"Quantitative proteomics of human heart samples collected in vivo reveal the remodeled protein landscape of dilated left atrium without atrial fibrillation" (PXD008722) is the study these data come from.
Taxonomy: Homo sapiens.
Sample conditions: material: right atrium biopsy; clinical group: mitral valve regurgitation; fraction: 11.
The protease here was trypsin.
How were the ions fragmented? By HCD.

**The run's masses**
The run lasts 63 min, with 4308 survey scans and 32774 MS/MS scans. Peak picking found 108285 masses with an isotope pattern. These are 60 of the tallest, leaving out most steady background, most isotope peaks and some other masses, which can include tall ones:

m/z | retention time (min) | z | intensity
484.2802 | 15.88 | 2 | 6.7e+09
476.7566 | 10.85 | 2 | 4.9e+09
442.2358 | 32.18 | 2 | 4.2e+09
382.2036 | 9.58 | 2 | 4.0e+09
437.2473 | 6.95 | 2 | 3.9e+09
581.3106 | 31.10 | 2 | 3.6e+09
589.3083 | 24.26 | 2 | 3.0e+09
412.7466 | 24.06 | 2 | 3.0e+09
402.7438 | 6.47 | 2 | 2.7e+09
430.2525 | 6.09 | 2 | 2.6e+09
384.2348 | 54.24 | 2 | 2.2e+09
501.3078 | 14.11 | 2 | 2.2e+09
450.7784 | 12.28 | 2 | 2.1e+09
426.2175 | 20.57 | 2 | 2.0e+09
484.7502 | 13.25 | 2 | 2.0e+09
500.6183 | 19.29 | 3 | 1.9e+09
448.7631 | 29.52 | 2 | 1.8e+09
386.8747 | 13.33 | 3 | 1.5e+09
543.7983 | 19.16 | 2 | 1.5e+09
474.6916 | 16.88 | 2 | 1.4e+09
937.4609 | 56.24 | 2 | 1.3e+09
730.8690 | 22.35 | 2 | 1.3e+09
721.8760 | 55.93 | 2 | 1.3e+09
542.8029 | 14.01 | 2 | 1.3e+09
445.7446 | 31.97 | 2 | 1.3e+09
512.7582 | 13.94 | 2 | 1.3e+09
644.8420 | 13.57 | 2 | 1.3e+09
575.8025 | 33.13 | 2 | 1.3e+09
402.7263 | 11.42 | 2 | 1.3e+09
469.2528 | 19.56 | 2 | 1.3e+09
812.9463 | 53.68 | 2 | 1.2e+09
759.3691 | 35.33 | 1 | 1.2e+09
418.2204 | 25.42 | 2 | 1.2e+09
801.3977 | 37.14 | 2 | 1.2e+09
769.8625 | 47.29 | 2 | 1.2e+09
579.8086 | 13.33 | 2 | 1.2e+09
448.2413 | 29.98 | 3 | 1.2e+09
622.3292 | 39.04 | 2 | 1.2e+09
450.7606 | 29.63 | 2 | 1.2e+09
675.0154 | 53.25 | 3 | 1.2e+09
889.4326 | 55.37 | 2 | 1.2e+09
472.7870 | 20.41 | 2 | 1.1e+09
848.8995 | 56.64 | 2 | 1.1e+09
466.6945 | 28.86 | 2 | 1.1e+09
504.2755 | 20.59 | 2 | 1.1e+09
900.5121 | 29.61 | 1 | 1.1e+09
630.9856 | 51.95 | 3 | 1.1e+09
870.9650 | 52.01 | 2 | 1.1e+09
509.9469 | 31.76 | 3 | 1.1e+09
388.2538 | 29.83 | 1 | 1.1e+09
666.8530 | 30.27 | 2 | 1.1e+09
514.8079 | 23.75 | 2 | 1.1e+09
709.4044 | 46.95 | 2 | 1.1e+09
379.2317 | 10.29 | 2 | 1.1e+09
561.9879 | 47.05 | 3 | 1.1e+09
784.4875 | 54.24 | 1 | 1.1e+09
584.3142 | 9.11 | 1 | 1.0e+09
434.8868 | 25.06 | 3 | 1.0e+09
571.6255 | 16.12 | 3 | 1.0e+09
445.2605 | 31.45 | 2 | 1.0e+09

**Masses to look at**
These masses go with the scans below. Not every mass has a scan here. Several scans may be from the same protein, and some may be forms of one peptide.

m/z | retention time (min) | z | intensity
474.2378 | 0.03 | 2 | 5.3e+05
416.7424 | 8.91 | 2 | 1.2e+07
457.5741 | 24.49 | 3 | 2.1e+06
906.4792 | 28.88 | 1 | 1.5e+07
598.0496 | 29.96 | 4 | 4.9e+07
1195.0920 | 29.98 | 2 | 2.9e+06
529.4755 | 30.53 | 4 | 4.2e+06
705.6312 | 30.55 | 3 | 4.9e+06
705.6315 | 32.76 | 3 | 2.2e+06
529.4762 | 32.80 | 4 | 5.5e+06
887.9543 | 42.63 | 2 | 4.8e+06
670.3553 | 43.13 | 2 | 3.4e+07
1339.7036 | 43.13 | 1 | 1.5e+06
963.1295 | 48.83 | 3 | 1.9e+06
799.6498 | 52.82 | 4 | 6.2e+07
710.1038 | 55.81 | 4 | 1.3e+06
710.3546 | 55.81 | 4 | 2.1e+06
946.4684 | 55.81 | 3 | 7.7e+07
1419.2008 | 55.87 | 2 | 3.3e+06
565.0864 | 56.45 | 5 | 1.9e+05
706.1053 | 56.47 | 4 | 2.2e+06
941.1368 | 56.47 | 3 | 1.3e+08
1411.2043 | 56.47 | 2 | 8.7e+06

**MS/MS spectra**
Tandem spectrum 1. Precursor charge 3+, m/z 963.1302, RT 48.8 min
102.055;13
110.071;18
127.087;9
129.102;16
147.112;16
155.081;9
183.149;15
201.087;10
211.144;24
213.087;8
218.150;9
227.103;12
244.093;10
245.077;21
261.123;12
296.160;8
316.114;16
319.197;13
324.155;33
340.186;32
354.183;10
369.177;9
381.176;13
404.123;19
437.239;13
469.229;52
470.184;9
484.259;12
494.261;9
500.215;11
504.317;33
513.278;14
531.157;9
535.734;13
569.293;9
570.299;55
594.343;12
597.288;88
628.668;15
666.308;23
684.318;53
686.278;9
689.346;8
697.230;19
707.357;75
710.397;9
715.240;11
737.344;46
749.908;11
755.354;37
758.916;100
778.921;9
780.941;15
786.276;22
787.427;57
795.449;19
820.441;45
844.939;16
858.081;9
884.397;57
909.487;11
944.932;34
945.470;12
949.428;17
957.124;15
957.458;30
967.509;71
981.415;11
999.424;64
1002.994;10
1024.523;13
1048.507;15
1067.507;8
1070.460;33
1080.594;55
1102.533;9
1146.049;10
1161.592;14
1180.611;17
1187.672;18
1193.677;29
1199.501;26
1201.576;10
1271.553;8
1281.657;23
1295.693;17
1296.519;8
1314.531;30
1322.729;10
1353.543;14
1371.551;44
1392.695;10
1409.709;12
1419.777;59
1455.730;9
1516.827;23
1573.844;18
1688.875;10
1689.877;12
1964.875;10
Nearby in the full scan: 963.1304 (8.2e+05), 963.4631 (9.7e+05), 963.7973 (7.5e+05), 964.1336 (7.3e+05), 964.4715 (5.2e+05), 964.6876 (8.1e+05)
Best hit: IGE(me)EQSPEDAEDGPPELLFIHGGHTAK
How sure: low
Alternative assignments: IGEE(me)QSPEDAEDGPPELLFIHGGHTAK, very low; IGEEQSPE(me)DAEDGPPELLFIHGGHTAK, very low
Same sequence; the site is what is uncertain.
Peak assignments, assuming the first: 758.916 [y(14)++] | 707.357 [y(7)] | 967.509 [y(9)] | 999.424 [b(9)] | 1419.777 [y(13)] | 884.397 [b(8)] | 787.427 [y(15)++] | 570.299 [y(6)] | 1080.594 [y(10)] | 737.344 [b(7)-H2O] | 820.441 [y(8)] | 1371.551 [b(13)] | 755.354 [b(7)] | 324.155 [internal PPE] | 1070.460 [b(10)] | 340.186 [internal PEL] | 1314.531 [b(12)] | 957.458 [p-NH3+++] | 1193.677 [y(11)] | 1199.501 [b(11)] | 1516.827 [y(14)] | 245.077 [internal ED] | 1573.844 [y(15)] | 110.071 [immonium H] | 316.114 [internal EDA] | 147.112 [y(1)] | 129.102 [y(1)-H2O] | 844.939 [y(16)++] | 957.124 [p-H2O+++] | 1353.543 [b(13)-H2O] | 513.278 [y(5)] | 437.239 [internal PPEL] | 381.176 [internal GPPE] | 319.197 [y(3)] | 102.055 [immonium E] | 227.103 [internal PE] | 1689.877 [y(16) iso1] | 484.259 [y(9)++] | 749.908 [y(14)-H2O++] | 981.415 [b(9)-H2O] | 354.183 [y(7)++] | 201.087 [internal GE(me)] | 1322.729 [y(12)] | 1688.875 [y(16)] | 127.087 [internal GP-CO] | 218.150 [y(2)] | 155.081 [internal GP] | 710.397 [y(13)++] | 1296.519 [b(12)-H2O] | 296.160 [b(3)-H2O] | 689.346 [y(7)-H2O]

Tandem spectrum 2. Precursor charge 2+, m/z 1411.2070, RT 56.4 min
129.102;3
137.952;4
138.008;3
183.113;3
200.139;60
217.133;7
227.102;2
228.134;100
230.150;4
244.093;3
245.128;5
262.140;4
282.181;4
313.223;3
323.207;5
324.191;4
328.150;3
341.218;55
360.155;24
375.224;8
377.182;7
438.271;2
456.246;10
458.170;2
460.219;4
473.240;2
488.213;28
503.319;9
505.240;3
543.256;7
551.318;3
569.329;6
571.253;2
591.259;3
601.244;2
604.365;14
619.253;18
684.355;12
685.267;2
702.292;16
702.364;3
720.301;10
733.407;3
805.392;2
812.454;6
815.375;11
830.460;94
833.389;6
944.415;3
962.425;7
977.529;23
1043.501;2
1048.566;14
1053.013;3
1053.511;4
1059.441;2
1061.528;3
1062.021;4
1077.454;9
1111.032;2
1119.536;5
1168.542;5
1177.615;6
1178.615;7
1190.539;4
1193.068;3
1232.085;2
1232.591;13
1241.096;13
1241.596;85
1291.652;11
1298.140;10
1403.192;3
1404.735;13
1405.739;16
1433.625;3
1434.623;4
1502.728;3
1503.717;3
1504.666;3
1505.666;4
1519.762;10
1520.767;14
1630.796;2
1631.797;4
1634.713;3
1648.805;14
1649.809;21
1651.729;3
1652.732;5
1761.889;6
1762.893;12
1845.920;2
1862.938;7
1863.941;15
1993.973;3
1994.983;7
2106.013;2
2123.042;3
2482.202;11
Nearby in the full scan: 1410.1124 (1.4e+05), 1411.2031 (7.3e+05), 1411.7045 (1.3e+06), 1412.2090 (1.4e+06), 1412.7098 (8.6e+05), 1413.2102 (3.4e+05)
Best hit: NLIPFDQMTIEDLNEAFPETKLDK
How sure: high
Alternative assignments: n/a
Peak assignments: 228.134 [b(2)] | 830.460 [y(7)] | 200.139 [a(2)] | 341.218 [b(3)] | 488.213 [internal PFDQ] | 360.155 [internal PFD] | 977.529 [y(8)] | 1649.809 [y(14) iso1] | 619.253 [internal PFDQM] | 1405.739 [y(12) iso1] | 1863.941 [y(16) iso1] | 604.365 [y(5)] | 1048.566 [y(9)] | 1520.767 [y(13) iso1] | 1648.805 [y(14)] | 1232.591 [y(21)-NH3++] | 1404.735 [y(12)] | 1241.096 [y(21)++] | 684.355 [internal PETKLD] | 1762.893 [y(15) iso1] | 1291.652 [y(11)] | 1519.762 [y(13)] | 720.301 [internal PFDQMT] | 456.246 [internal PETK] | 503.319 [y(4)] | 375.224 [y(3)] | 217.133 [internal PF-CO] | 1862.938 [y(16)] | 1178.615 [y(10) iso1] | 569.329 [internal PETKL] | 1177.615 [y(10)] | 812.454 [y(7)-H2O] | 1761.889 [y(15)] | 323.207 [b(3)-H2O] | 245.128 [internal PF] | 1631.797 [y(14)-H2O iso1] | 1053.511 [y(18)-NH3++ iso1] | 262.140 [y(2)] | 1062.021 [y(18)++ iso1] | 230.150 [internal TK] | 324.191 [b(3)-NH3] | 313.223 [a(3)] | 129.102 [y(1)-H2O] | 733.407 [y(6)] | 1053.013 [y(18)-NH3++] | 244.093 [internal DQ] | 1061.528 [y(18)++] | 328.150 [internal PET] | 1993.973 [y(17)] | 1502.728 [y(13)-NH3] | 1630.796 [y(14)-H2O] | 1845.920 [y(16)-NH3] | 1232.085 [y(21)-H2O++] | 438.271 [b(4)] | 227.102 [internal PE] | 473.240 [internal IPFD]

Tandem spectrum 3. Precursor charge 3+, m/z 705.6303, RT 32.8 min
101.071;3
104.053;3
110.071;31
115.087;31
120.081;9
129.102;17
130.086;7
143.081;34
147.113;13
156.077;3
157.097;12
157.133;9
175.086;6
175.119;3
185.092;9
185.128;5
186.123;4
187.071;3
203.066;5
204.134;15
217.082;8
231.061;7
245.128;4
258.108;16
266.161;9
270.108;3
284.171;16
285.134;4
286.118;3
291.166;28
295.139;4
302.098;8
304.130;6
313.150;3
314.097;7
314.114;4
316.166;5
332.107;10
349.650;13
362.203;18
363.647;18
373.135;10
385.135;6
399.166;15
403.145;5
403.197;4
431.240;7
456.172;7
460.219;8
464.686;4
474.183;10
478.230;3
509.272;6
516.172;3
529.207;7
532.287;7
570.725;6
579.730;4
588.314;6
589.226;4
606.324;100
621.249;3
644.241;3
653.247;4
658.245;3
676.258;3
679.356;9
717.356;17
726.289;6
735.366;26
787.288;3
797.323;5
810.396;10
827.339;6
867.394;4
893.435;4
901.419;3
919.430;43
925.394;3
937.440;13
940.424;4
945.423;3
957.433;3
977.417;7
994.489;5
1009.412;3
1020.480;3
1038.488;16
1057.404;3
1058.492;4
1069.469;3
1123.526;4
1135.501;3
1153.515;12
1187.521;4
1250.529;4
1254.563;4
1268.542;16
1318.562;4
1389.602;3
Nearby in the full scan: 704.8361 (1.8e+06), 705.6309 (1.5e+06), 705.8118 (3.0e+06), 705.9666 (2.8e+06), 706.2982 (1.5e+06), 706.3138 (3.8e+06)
Best hit: PSQM(ox)EHAMETM(ox)MFTFHK
How sure: high
Alternative assignments: n/a
Peak assignments: 110.071 [immonium H] | 363.647 [b(6)++] | 129.102 [y(1)-H2O] | 284.171 [y(2)] | 399.166 [b(7)++] | 147.113 [y(1)] | 157.097 [a(2)] | 810.396 [y(6)] | 266.161 [y(2)-H2O] | 120.081 [immonium F] | 679.356 [y(5)] | 185.092 [b(2)] | 532.287 [y(4)] | 529.207 [b(9)++] | 977.417 [y(16)-CH4SO++] | 130.086 [y(1)-NH3] | 431.240 [y(3)] | 456.172 [b(8)-NH3++] | 726.289 [b(6)] | 570.725 [b(10)-H2O++] | 797.323 [b(7)] | 1254.563 [y(10)-CH4SO] | 1123.526 [y(9)-CH4SO] | 579.730 [b(10)++] | 653.247 [b(11)++] | 1318.562 [y(10)] | 1187.521 [y(9)] | 589.226 [b(5)] | 464.686 [b(8)++] | 295.139 [b(3)-H2O] | 893.435 [y(7)-CH4SO] | 1009.412 [y(16)++] | 644.241 [b(11)-H2O++] | 101.071 [immonium Q] | 957.433 [y(7)] | 104.053 [immonium M] | 1057.404 [b(9)] | 313.150 [b(3)] | 1389.602 [y(11)]

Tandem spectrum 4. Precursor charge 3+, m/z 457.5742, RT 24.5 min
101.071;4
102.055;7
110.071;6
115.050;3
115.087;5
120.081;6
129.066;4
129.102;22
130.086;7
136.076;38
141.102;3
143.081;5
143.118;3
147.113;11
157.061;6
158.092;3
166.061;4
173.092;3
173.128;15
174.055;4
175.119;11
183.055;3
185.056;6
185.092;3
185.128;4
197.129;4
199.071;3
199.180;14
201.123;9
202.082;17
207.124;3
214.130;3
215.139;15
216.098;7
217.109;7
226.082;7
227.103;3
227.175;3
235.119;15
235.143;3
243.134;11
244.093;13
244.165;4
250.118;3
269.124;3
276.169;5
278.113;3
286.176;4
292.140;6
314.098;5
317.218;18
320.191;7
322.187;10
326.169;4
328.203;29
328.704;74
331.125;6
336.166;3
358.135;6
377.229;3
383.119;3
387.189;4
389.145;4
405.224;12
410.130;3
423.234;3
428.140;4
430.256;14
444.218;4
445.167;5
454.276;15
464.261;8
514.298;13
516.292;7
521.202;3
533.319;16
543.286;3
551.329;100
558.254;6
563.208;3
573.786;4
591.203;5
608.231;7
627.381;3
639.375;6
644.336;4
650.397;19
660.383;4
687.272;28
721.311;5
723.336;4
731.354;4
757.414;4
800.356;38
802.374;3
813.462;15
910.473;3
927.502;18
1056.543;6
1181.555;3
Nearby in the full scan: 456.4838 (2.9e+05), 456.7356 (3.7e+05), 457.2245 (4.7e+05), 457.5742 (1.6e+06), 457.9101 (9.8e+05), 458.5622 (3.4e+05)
Best hit: ISNENYVPHGLK
How sure: high
Alternative assignments: n/a
Peak assignments: 551.329 [y(5)] | 136.076 [immonium Y] | 129.102 [y(1)-H2O] | 650.397 [y(6)] | 317.218 [y(3)] | 927.502 [y(8)] | 454.276 [y(4)] | 813.462 [y(7)] | 173.128 [a(2)] | 405.224 [internal PHGL] | 147.113 [y(1)] | 201.123 [b(2)] | 102.055 [immonium E] | 130.086 [y(1)-NH3] | 331.125 [internal SNE] | 110.071 [immonium H] | 358.135 [internal NEN] | 292.140 [internal PHG] | 1056.543 [y(9)] | 558.254 [b(5)] | 721.311 [b(6)] | 276.169 [y(5)++] | 445.167 [internal SNEN] | 910.473 [y(8)-NH3] | 521.202 [internal NENY] | 802.374 [b(7)-H2O]

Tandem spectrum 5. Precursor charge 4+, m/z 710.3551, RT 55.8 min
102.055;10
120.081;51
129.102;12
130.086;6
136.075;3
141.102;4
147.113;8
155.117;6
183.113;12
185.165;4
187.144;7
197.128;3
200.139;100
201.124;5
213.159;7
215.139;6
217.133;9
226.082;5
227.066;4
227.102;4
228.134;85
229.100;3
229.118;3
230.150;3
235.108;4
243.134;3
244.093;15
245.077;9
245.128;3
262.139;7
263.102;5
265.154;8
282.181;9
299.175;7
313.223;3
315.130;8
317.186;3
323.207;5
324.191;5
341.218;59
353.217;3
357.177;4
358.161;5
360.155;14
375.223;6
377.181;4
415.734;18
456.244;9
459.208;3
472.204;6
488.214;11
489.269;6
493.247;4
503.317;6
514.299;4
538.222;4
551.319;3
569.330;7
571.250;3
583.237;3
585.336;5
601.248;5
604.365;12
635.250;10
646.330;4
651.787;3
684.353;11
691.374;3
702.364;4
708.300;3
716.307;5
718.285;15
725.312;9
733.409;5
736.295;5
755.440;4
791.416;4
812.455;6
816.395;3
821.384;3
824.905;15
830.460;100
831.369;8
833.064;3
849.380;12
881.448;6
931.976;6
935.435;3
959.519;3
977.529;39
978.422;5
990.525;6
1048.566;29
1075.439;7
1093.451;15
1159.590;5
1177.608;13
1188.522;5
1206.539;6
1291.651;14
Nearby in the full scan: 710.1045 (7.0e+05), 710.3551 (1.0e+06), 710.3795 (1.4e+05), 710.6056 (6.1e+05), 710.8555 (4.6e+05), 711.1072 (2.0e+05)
Best hit: NLIPFDQM(ox)TIEDLNEAFPETKLDK via the M+1 peak
How sure: high
Alternative assignments: n/a
Peak assignments: 200.139 [a(2)] | 830.460 [y(7)] | 228.134 [b(2)] | 341.218 [b(3)] | 120.081 [immonium F] | 977.529 [y(8)] | 1048.566 [y(9)] | 415.734 [y(7)++] | 244.093 [internal DQ] | 824.905 [y(14)++] | 1291.651 [y(11)] | 360.155 [internal PFD] | 1177.608 [y(10)] | 604.365 [y(5)] | 129.102 [y(1)-H2O] | 488.214 [internal PFDQ] | 684.353 [internal PETKLD] | 635.250 [internal PFDQM(ox)] | 102.055 [immonium E] | 245.077 [internal ED] | 217.133 [internal PF-CO] | 456.244 [internal PETK] | 147.113 [y(1)] | 315.130 [internal NEA] | 569.330 [internal PETKL] | 262.139 [y(2)] | 187.144 [internal TI-CO] | 812.455 [y(7)-H2O] | 881.448 [y(15)++] | 215.139 [internal TI] | 489.269 [y(8)++] | 931.976 [y(16)++] | 375.223 [y(3)] | 472.204 [internal EDLN] | 503.317 [y(4)] | 130.086 [y(1)-NH3] | 323.207 [b(3)-H2O] | 733.409 [y(6)] | 201.124 [internal DL-CO] | 358.161 [internal IED] | 1159.590 [y(10)-H2O] | 324.191 [b(3)-NH3] | 736.295 [internal PFDQM(ox)T] | 263.102 [internal FD] | 585.336 [b(5)] | 227.066 [internal ED-H2O] | 646.330 [y(11)++] | 357.177 [internal LNE] | 227.102 [internal PE] | 235.108 [internal FD-CO] | 230.150 [internal TK] | 229.118 [internal DL] | 245.128 [internal PF] | 816.395 [y(14)-NH3++] | 459.208 [internal TIED] | 197.128 [internal TI-H2O] | 313.223 [a(3)] | 243.134 [internal IE] | 959.519 [y(8)-H2O] | 833.064 [y(21)+++]

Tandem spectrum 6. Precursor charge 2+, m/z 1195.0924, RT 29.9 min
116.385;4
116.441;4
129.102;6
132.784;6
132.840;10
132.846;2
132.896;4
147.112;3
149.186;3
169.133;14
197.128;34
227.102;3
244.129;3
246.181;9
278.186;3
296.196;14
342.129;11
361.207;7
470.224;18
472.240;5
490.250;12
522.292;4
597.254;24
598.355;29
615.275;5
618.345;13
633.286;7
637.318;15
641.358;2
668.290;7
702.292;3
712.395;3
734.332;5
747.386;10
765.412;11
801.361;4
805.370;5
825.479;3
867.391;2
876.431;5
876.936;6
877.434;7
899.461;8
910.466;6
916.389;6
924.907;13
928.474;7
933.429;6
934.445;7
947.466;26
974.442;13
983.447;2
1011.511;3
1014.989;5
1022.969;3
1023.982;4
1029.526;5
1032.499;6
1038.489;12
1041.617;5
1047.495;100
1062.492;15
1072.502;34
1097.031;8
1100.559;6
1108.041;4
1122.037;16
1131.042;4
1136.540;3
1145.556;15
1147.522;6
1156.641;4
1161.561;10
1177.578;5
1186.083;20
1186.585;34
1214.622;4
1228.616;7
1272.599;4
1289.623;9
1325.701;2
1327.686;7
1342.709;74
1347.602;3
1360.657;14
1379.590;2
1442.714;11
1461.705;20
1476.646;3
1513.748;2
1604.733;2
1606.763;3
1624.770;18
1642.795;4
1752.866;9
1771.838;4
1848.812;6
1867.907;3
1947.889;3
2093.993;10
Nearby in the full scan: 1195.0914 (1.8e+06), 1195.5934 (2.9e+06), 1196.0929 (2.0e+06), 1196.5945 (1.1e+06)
Best hit: VPVPEDKYTAQVDAEEKEDVK
How sure: high
Alternative assignments: n/a
Peak assignments: 1047.495 [y(18)++] | 197.128 [b(2)] | 1072.502 [b(19)++] | 1186.585 [p-NH3++] | 947.466 [y(8)] | 1461.705 [y(13)] | 1186.083 [p-H2O++] | 1624.770 [y(14)] | 470.224 [internal PEDK] | 1122.037 [b(20)++] | 1145.556 [y(20)++] | 1062.492 [y(9)] | 637.318 [b(6)] | 296.196 [b(3)] | 169.133 [a(2)] | 1360.657 [y(12)] | 618.345 [y(5)] | 1038.489 [y(18)-H2O++] | 490.250 [y(4)] | 765.412 [b(7)] | 1442.714 [b(13)] | 342.129 [internal PED] | 2093.993 [y(18)] | 1161.561 [y(10)] | 747.386 [y(6)] | 246.181 [y(2)] | 1752.866 [y(15)] | 1289.623 [y(11)] | 1097.031 [y(19)++] | 633.286 [internal PEDKY] | 877.434 [y(15)++ iso1] | 361.207 [y(3)] | 934.445 [y(16)++] | 1228.616 [b(11)] | 1327.686 [b(12)] | 928.474 [b(8)] | 1100.559 [b(10)] | 876.936 [y(15)++] | 129.102 [y(1)-H2O] | 910.466 [b(8)-H2O] | 1014.989 [b(18)++] | 1029.526 [b(9)] | 472.240 [y(4)-H2O] | 734.332 [internal PEDKYT] | 876.431 [y(7)] | 1642.795 [b(15)] | 1771.838 [b(16)] | 522.292 [b(5)] | 1272.599 [y(11)-NH3] | 227.102 [internal PE] | 1606.763 [y(14)-H2O] | 244.129 [internal DK] | 147.112 [y(1)] | 278.186 [b(3)-H2O] | 1011.511 [b(9)-H2O] | 1136.540 [y(20)-H2O++] | 1513.748 [b(14)]

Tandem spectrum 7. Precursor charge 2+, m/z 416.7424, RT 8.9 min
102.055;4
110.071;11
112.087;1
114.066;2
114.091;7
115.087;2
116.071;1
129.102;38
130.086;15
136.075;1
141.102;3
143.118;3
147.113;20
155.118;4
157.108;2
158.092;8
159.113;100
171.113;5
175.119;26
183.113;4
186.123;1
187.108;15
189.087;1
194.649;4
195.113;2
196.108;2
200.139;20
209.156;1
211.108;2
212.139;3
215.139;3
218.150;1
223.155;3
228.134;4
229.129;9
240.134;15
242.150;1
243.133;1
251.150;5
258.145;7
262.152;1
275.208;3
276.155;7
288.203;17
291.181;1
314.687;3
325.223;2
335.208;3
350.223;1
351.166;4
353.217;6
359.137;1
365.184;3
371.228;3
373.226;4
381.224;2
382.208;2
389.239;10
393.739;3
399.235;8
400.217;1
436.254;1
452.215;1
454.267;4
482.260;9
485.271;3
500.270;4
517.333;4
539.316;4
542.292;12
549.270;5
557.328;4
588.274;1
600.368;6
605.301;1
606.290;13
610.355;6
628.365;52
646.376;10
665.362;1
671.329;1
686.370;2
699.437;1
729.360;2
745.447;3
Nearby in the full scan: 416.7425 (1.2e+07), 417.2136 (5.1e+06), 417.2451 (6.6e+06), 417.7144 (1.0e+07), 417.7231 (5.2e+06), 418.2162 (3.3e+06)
Best hit: SVEKIEK
How sure: high
Alternative assignments: n/a
Peak assignments: 159.113 [a(2)] | 628.365 [y(5)-H2O] | 129.102 [y(1)-H2O] | 147.113 [y(1)] | 130.086 [y(1)-NH3] | 187.108 [b(2)] | 646.376 [y(5)] | 389.239 [y(3)] | 258.145 [y(2)-H2O] | 276.155 [y(2)] | 373.226 [y(6)++] | 539.316 [b(5)-H2O] | 517.333 [y(4)] | 500.270 [internal EKIE] | 557.328 [b(5)] | 102.055 [immonium E] | 745.447 [y(6)] | 314.687 [y(5)-H2O++] | 371.228 [y(3)-H2O] | 215.139 [internal IE-CO] | 686.370 [b(6)] | 243.133 [internal IE]

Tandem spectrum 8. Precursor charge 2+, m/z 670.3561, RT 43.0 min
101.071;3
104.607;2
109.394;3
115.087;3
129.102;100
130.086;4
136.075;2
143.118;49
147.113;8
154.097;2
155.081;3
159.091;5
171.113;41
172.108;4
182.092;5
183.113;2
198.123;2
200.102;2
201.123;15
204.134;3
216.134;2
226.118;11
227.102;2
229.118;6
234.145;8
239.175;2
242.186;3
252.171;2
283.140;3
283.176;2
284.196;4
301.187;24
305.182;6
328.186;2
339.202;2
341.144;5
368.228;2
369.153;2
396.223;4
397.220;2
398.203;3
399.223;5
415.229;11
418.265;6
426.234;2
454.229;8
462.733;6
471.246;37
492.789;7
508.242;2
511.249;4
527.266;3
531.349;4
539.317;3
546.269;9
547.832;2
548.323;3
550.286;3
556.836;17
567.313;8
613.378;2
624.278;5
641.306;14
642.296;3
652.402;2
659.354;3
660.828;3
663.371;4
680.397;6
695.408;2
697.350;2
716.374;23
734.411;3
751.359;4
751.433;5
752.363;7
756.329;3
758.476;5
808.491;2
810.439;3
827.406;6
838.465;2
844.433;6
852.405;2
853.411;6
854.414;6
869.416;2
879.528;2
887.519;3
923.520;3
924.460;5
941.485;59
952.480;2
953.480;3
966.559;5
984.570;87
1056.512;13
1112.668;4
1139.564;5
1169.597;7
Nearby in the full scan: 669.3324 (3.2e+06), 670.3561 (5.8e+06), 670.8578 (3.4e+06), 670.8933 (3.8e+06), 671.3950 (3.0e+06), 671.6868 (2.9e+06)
Best hit: AVLDPQGLMNPGK
How sure: high
Alternative assignments: n/a
Peak assignments: 129.102 [y(1)-H2O] | 941.485 [y(9)] | 143.118 [a(2)] | 171.113 [b(2)] | 471.246 [y(9)++] | 301.187 [y(3)] | 716.374 [y(7)] | 641.306 [internal PQGLMN] | 1056.512 [y(10)] | 415.229 [y(4)] | 546.269 [y(5)] | 454.229 [internal LDPQ] | 147.113 [y(1)] | 1169.597 [y(11)] | 827.406 [y(8)-NH3] | 844.433 [y(8)] | 462.733 [y(9)-NH3++] | 341.144 [internal DPQ] | 399.223 [b(4)] | 924.460 [y(9)-NH3] | 284.196 [b(3)] | 130.086 [y(1)-NH3] | 396.223 [internal PQGL] | 283.140 [internal PQG] | 204.134 [y(2)] | 659.354 [y(6)] | 101.071 [immonium Q] | 398.203 [y(4)-NH3] | 527.266 [internal PQGLM] | 283.176 [y(3)-H2O] | 328.186 [internal VLD] | 397.220 [y(4)-H2O]
Probably mixed in: DLKPENLLLASK (2+), giving 229.118 [b(2)] | 234.145 [y(2)] | 305.182 [y(3)] | 418.265 [y(4)] | 531.349 [y(5)] | 697.350 [b(6)] | 758.476 [y(7)] | 810.439 [b(7)] | 887.519 [y(8)] | 923.520 [b(8)] | 984.570 [y(9)] | 1112.668 [y(10)]

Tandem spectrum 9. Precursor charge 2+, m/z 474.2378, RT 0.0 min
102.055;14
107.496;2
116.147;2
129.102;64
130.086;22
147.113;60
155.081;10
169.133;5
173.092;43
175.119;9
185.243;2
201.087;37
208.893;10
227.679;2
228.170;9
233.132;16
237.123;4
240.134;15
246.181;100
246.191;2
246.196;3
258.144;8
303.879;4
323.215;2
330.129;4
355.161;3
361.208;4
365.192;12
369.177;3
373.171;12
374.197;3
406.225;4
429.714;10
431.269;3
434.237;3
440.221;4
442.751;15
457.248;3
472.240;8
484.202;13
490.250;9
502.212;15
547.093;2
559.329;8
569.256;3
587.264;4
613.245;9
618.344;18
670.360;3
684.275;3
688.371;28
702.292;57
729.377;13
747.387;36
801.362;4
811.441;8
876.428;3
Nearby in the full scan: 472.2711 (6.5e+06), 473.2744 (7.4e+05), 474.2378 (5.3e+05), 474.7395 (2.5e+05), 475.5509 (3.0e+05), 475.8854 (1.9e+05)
Compared with scan 6, this peptide measures about 1441.71 Da lighter. The peaks in common include scan 6's y(1), y(2), y(3), y(4), y(5), y(6) and y(7). Shifted by that mass: scan 6's b(15) to 201.087 (b(2) here), b(16) to 330.129 (b(3) here).
Best hit: AEEKEDVK
How sure: high
Alternative assignments: n/a
Peak assignments: 246.181 [y(2)] | 129.102 [y(1)-H2O] | 147.113 [y(1)] | 702.292 [b(6)] | 173.092 [a(2)] | 201.087 [b(2)] | 747.387 [y(6)] | 130.086 [y(1)-NH3] | 618.344 [y(5)] | 240.134 [internal EK-H2O] | 502.212 [internal EKED] | 102.055 [immonium E] | 729.377 [y(6)-H2O] | 373.171 [internal KED] | 365.192 [y(6)-H2O++] | 429.714 [y(7)-H2O++] | 490.250 [y(4)] | 228.170 [y(2)-H2O] | 472.240 [y(4)-H2O] | 258.144 [internal EK] | 801.362 [b(7)] | 330.129 [b(3)] | 587.264 [b(5)] | 361.208 [y(3)] | 876.428 [y(7)] | 569.256 [b(5)-H2O] | 374.197 [y(6)++] | 355.161 [internal KED-H2O]

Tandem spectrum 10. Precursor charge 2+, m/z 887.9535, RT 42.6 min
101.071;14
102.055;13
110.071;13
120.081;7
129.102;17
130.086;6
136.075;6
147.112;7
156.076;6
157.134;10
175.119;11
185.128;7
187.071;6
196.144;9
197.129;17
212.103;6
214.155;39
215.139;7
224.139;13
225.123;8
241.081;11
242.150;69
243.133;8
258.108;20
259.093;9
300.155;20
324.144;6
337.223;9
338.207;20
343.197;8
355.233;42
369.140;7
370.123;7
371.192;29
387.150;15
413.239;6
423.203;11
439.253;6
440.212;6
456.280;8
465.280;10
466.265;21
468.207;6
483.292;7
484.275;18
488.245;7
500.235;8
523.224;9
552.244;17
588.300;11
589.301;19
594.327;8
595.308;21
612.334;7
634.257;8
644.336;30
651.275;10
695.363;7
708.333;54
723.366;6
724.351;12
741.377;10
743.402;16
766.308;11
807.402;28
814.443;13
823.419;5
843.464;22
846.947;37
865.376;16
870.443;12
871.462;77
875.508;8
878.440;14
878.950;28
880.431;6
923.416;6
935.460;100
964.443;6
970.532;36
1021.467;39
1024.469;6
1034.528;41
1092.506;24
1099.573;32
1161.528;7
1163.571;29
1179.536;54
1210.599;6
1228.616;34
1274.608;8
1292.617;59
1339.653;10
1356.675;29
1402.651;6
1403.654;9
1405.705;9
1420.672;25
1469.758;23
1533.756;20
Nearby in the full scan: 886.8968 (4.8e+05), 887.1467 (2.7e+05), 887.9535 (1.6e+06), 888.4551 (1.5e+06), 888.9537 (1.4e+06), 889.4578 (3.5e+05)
Best hit: QLLQEEVGAVGVETM(ox)R
How sure: high
Alternative assignments: n/a
Peak assignments: 935.460 [y(9)] | 871.462 [y(9)-CH4SO] | 242.150 [b(2)] | 1292.617 [y(12)] | 708.333 [y(6)] | 355.233 [b(3)] | 1034.528 [y(10)] | 214.155 [a(2)] | 970.532 [y(10)-CH4SO] | 1228.616 [y(12)-CH4SO] | 1099.573 [y(11)-CH4SO] | 644.336 [y(6)-CH4SO] | 1163.571 [y(11)] | 371.192 [internal LQE] | 1356.675 [y(13)-CH4SO] | 878.950 [p-H2O++] | 807.402 [y(7)] | 1420.672 [y(13)] | 1469.758 [y(14)-CH4SO] | 595.308 [b(5)-NH3] | 466.265 [b(4)-NH3] | 338.207 [b(3)-NH3] | 258.108 [internal QE] | 1533.756 [y(14)] | 484.275 [internal LLQE] | 552.244 [y(4)] | 743.402 [y(7)-CH4SO] | 387.150 [internal QEE] | 878.440 [y(8)] | 101.071 [a(1)] | 224.139 [b(2)-H2O] | 102.055 [immonium E] | 814.443 [y(8)-CH4SO] | 724.351 [b(6)-NH3] | 175.119 [y(1)] | 423.203 [y(3)] | 241.081 [internal EE-H2O] | 741.377 [b(6)] | 465.280 [b(4)-H2O] | 259.093 [internal EE] | 337.223 [b(3)-H2O] | 1403.654 [y(13)-NH3] | 225.123 [b(2)-NH3] | 1274.608 [y(12)-H2O] | 594.327 [b(5)-H2O] | 500.235 [internal LQEE] | 369.140 [internal QEE-H2O] | 488.245 [y(4)-CH4SO] | 612.334 [b(5)] | 483.292 [b(4)] | 723.366 [b(6)-H2O] | 1402.651 [y(13)-H2O] | 823.419 [b(7)-NH3]

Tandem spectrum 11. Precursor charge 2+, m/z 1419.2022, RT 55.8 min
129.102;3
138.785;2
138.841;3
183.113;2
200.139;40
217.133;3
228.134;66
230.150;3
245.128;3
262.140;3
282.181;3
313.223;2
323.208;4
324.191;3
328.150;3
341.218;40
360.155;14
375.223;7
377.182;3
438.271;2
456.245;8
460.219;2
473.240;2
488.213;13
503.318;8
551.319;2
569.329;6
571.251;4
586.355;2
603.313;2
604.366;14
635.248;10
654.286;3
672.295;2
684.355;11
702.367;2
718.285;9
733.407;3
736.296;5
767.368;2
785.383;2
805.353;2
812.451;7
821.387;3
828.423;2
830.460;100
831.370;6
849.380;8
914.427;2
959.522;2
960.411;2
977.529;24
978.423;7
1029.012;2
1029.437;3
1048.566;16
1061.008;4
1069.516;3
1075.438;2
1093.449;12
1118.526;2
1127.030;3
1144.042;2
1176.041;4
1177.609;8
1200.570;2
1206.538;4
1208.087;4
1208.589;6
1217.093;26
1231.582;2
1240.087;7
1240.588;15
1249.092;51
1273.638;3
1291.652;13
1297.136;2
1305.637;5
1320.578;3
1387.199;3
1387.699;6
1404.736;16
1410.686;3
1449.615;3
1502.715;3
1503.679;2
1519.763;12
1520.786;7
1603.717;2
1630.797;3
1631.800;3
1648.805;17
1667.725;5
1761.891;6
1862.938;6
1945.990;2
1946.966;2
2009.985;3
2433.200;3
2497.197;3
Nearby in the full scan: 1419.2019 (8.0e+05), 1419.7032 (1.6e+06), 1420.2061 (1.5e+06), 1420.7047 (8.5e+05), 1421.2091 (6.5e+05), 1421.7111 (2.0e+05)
Against scan 2, the neutral mass is about 15.99 Da heavier. The peaks in common include scan 2's y(9), y(10), y(11), y(12), y(13), y(14), y(15) and y(16). Shifted by that mass, divided by the ion's charge: that scan's y(17) to 2009.985, y(18)++ to 1069.516, y(21)++ to 1249.092.
Best hit: NLIPFDQM(ox)TIEDLNEAFPETKLDK
How sure: high
Alternative assignments: n/a
Peak assignments: 830.460 [y(7)] | 228.134 [b(2)] | 1249.092 [y(21)++] | 200.139 [a(2)] | 341.218 [b(3)] | 1217.093 [y(21)-CH4SO++] | 977.529 [y(8)] | 1648.805 [y(14)] | 1404.736 [y(12)] | 1048.566 [y(9)] | 1240.588 [y(21)-NH3++] | 360.155 [internal PFD] | 604.366 [y(5)] | 1291.652 [y(11)] | 488.213 [internal PFDQ] | 1519.763 [y(13)] | 684.355 [internal PETKLD] | 635.248 [internal PFDQM(ox)] | 503.318 [y(4)] | 456.245 [internal PETK] | 1177.609 [y(10)] | 375.223 [y(3)] | 812.451 [y(7)-H2O] | 1240.087 [y(21)-H2O++] | 1862.938 [y(16)] | 569.329 [internal PETKL] | 1387.699 [y(12)-NH3] | 1761.891 [y(15)] | 736.296 [internal PFDQM(ox)T] | 1305.637 [y(22)++] | 1061.008 [y(18)-NH3++] | 323.208 [b(3)-H2O] | 1273.638 [y(11)-H2O] | 1069.516 [y(18)++] | 217.133 [internal PF-CO] | 324.191 [b(3)-NH3] | 328.150 [internal PET] | 245.128 [internal PF] | 230.150 [internal TK] | 1387.199 [p-CH4SO++] | 1410.686 [p-NH3++] | 262.140 [y(2)] | 733.407 [y(6)] | 1631.800 [y(14)-H2O iso1] | 2497.197 [y(21)] | 1127.030 [y(19)++] | 1630.797 [y(14)-H2O] | 2009.985 [y(17)] | 129.102 [y(1)-H2O] | 313.223 [a(3)] | 1118.526 [y(19)-NH3++] | 959.522 [y(8)-H2O] | 828.423 [b(7)] | 1200.570 [y(20)++] | 438.271 [b(4)] | 586.355 [y(5)-H2O] | 473.240 [internal IPFD]

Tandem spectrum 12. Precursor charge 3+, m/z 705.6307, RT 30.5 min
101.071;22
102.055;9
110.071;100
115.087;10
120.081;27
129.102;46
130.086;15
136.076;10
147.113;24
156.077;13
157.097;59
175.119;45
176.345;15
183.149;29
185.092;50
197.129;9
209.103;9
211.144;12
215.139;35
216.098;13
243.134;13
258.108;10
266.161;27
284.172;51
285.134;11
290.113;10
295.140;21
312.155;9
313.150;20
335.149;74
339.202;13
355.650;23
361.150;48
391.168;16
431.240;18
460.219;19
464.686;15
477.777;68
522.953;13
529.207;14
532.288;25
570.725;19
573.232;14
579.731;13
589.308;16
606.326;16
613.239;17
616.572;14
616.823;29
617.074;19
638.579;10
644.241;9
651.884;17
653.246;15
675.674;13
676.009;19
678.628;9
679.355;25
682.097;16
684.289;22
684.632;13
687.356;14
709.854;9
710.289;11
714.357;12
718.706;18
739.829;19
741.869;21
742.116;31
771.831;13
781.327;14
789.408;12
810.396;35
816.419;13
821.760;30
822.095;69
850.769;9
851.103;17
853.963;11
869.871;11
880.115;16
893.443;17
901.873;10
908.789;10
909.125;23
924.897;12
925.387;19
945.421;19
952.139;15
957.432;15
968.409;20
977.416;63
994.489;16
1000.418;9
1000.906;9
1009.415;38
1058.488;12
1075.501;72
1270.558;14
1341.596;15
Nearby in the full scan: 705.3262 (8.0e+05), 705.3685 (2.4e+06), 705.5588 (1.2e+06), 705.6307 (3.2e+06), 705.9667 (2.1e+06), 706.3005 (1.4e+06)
The same precursor as scan 3, but 2 min earlier. A modification may sit on another residue here, which would move the fragments between the two sites. Shared peaks include scan 3's y(1), y(2), y(3), y(4), y(5), y(6), y(7) and y(16)++.
Best hit: PSQMEHAM(ox)ETM(ox)MFTFHK
How sure: high
Alternative assignments: n/a
Peak assignments: 110.071 [immonium H] | 977.416 [y(16)-CH4SO++] | 157.097 [a(2)] | 284.172 [y(2)] | 185.092 [b(2)] | 129.102 [y(1)-H2O] | 1009.415 [y(16)++] | 810.396 [y(6)] | 120.081 [immonium F] | 266.161 [y(2)-H2O] | 532.288 [y(4)] | 679.355 [y(5)] | 147.113 [y(1)] | 355.650 [b(6)++] | 101.071 [immonium Q] | 295.140 [b(3)-H2O] | 313.150 [b(3)] | 739.829 [y(12)-CH4SO++] | 570.725 [b(10)-H2O++] | 431.240 [y(3)] | 391.168 [b(7)++] | 653.246 [b(11)++] | 957.432 [y(7)] | 464.686 [b(8)++] | 130.086 [y(1)-NH3] | 1341.596 [y(11)-CH4SO] | 1270.558 [y(10)-CH4SO] | 781.327 [b(7)] | 573.232 [b(5)] | 529.207 [b(9)++] | 579.731 [b(10)++] | 771.831 [y(12)++] | 1058.488 [y(8)] | 710.289 [b(6)] | 869.871 [y(14)-CH4SO++] | 901.873 [y(14)++] | 1000.906 [y(16)-NH3++] | 644.241 [b(11)-H2O++] | 1000.418 [y(16)-H2O++] | 102.055 [immonium E]

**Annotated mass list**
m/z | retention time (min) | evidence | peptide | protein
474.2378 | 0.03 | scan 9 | AEEKEDVK | ATP5PD (or a close relative)
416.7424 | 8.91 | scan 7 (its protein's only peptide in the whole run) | SVEKIEK | COG2 (rests on one peptide)
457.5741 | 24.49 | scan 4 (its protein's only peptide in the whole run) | ISNENYVPHGLK | EXD2 (rests on one peptide)
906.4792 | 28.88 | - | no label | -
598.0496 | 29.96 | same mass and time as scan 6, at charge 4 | VPVPEDKYTAQVDAEEKEDVK | ATP5PD
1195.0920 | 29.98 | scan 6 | VPVPEDKYTAQVDAEEKEDVK | ATP5PD
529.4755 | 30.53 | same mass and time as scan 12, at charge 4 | PSQMEHAM(ox)ETM(ox)MFTFHK | S100A10
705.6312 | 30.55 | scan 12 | PSQMEHAM(ox)ETM(ox)MFTFHK | S100A10
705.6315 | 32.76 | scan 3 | PSQM(ox)EHAMETM(ox)MFTFHK | S100A10
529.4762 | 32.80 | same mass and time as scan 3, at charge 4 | PSQM(ox)EHAMETM(ox)MFTFHK | S100A10
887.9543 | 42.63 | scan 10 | QLLQEEVGAVGVETM(ox)R | LDHD
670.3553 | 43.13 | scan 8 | AVLDPQGLMNPGK | LDHD
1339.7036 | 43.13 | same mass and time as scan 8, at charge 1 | AVLDPQGLMNPGK | LDHD
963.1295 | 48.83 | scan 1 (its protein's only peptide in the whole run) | IGE(me)EQSPEDAEDGPPELLFIHGGHTAK (site uncertain) | RBBP4 (rests on one peptide)
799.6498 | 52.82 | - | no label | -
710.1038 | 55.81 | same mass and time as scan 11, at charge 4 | NLIPFDQM(ox)TIEDLNEAFPETKLDK | ATP5PD
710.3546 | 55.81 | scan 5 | NLIPFDQM(ox)TIEDLNEAFPETKLDK via the M+1 peak | ATP5PD
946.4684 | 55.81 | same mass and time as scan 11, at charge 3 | NLIPFDQM(ox)TIEDLNEAFPETKLDK | ATP5PD
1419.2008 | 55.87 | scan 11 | NLIPFDQM(ox)TIEDLNEAFPETKLDK | ATP5PD
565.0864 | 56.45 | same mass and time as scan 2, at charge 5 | NLIPFDQMTIEDLNEAFPETKLDK | ATP5PD
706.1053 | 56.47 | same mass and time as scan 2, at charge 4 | NLIPFDQMTIEDLNEAFPETKLDK | ATP5PD
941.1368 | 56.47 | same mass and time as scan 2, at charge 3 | NLIPFDQMTIEDLNEAFPETKLDK | ATP5PD
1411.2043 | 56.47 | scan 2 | NLIPFDQMTIEDLNEAFPETKLDK | ATP5PD

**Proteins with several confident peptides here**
- Scans 2, 5, 6, 9 and 11: 3 peptides of ATP synthase peripheral stalk subunit d, mitochondrial (ATP5PD, O75947). These scans cover residues 79-99 and 124-147 of its 161 residues. 1 of the peptides could also come from a close relative.
- Scans 8 and 10: 2 peptides of Probable D-lactate dehydrogenase, mitochondrial (LDHD, Q86WU2). These scans cover residues 474-489 and 493-505 of its 507 residues.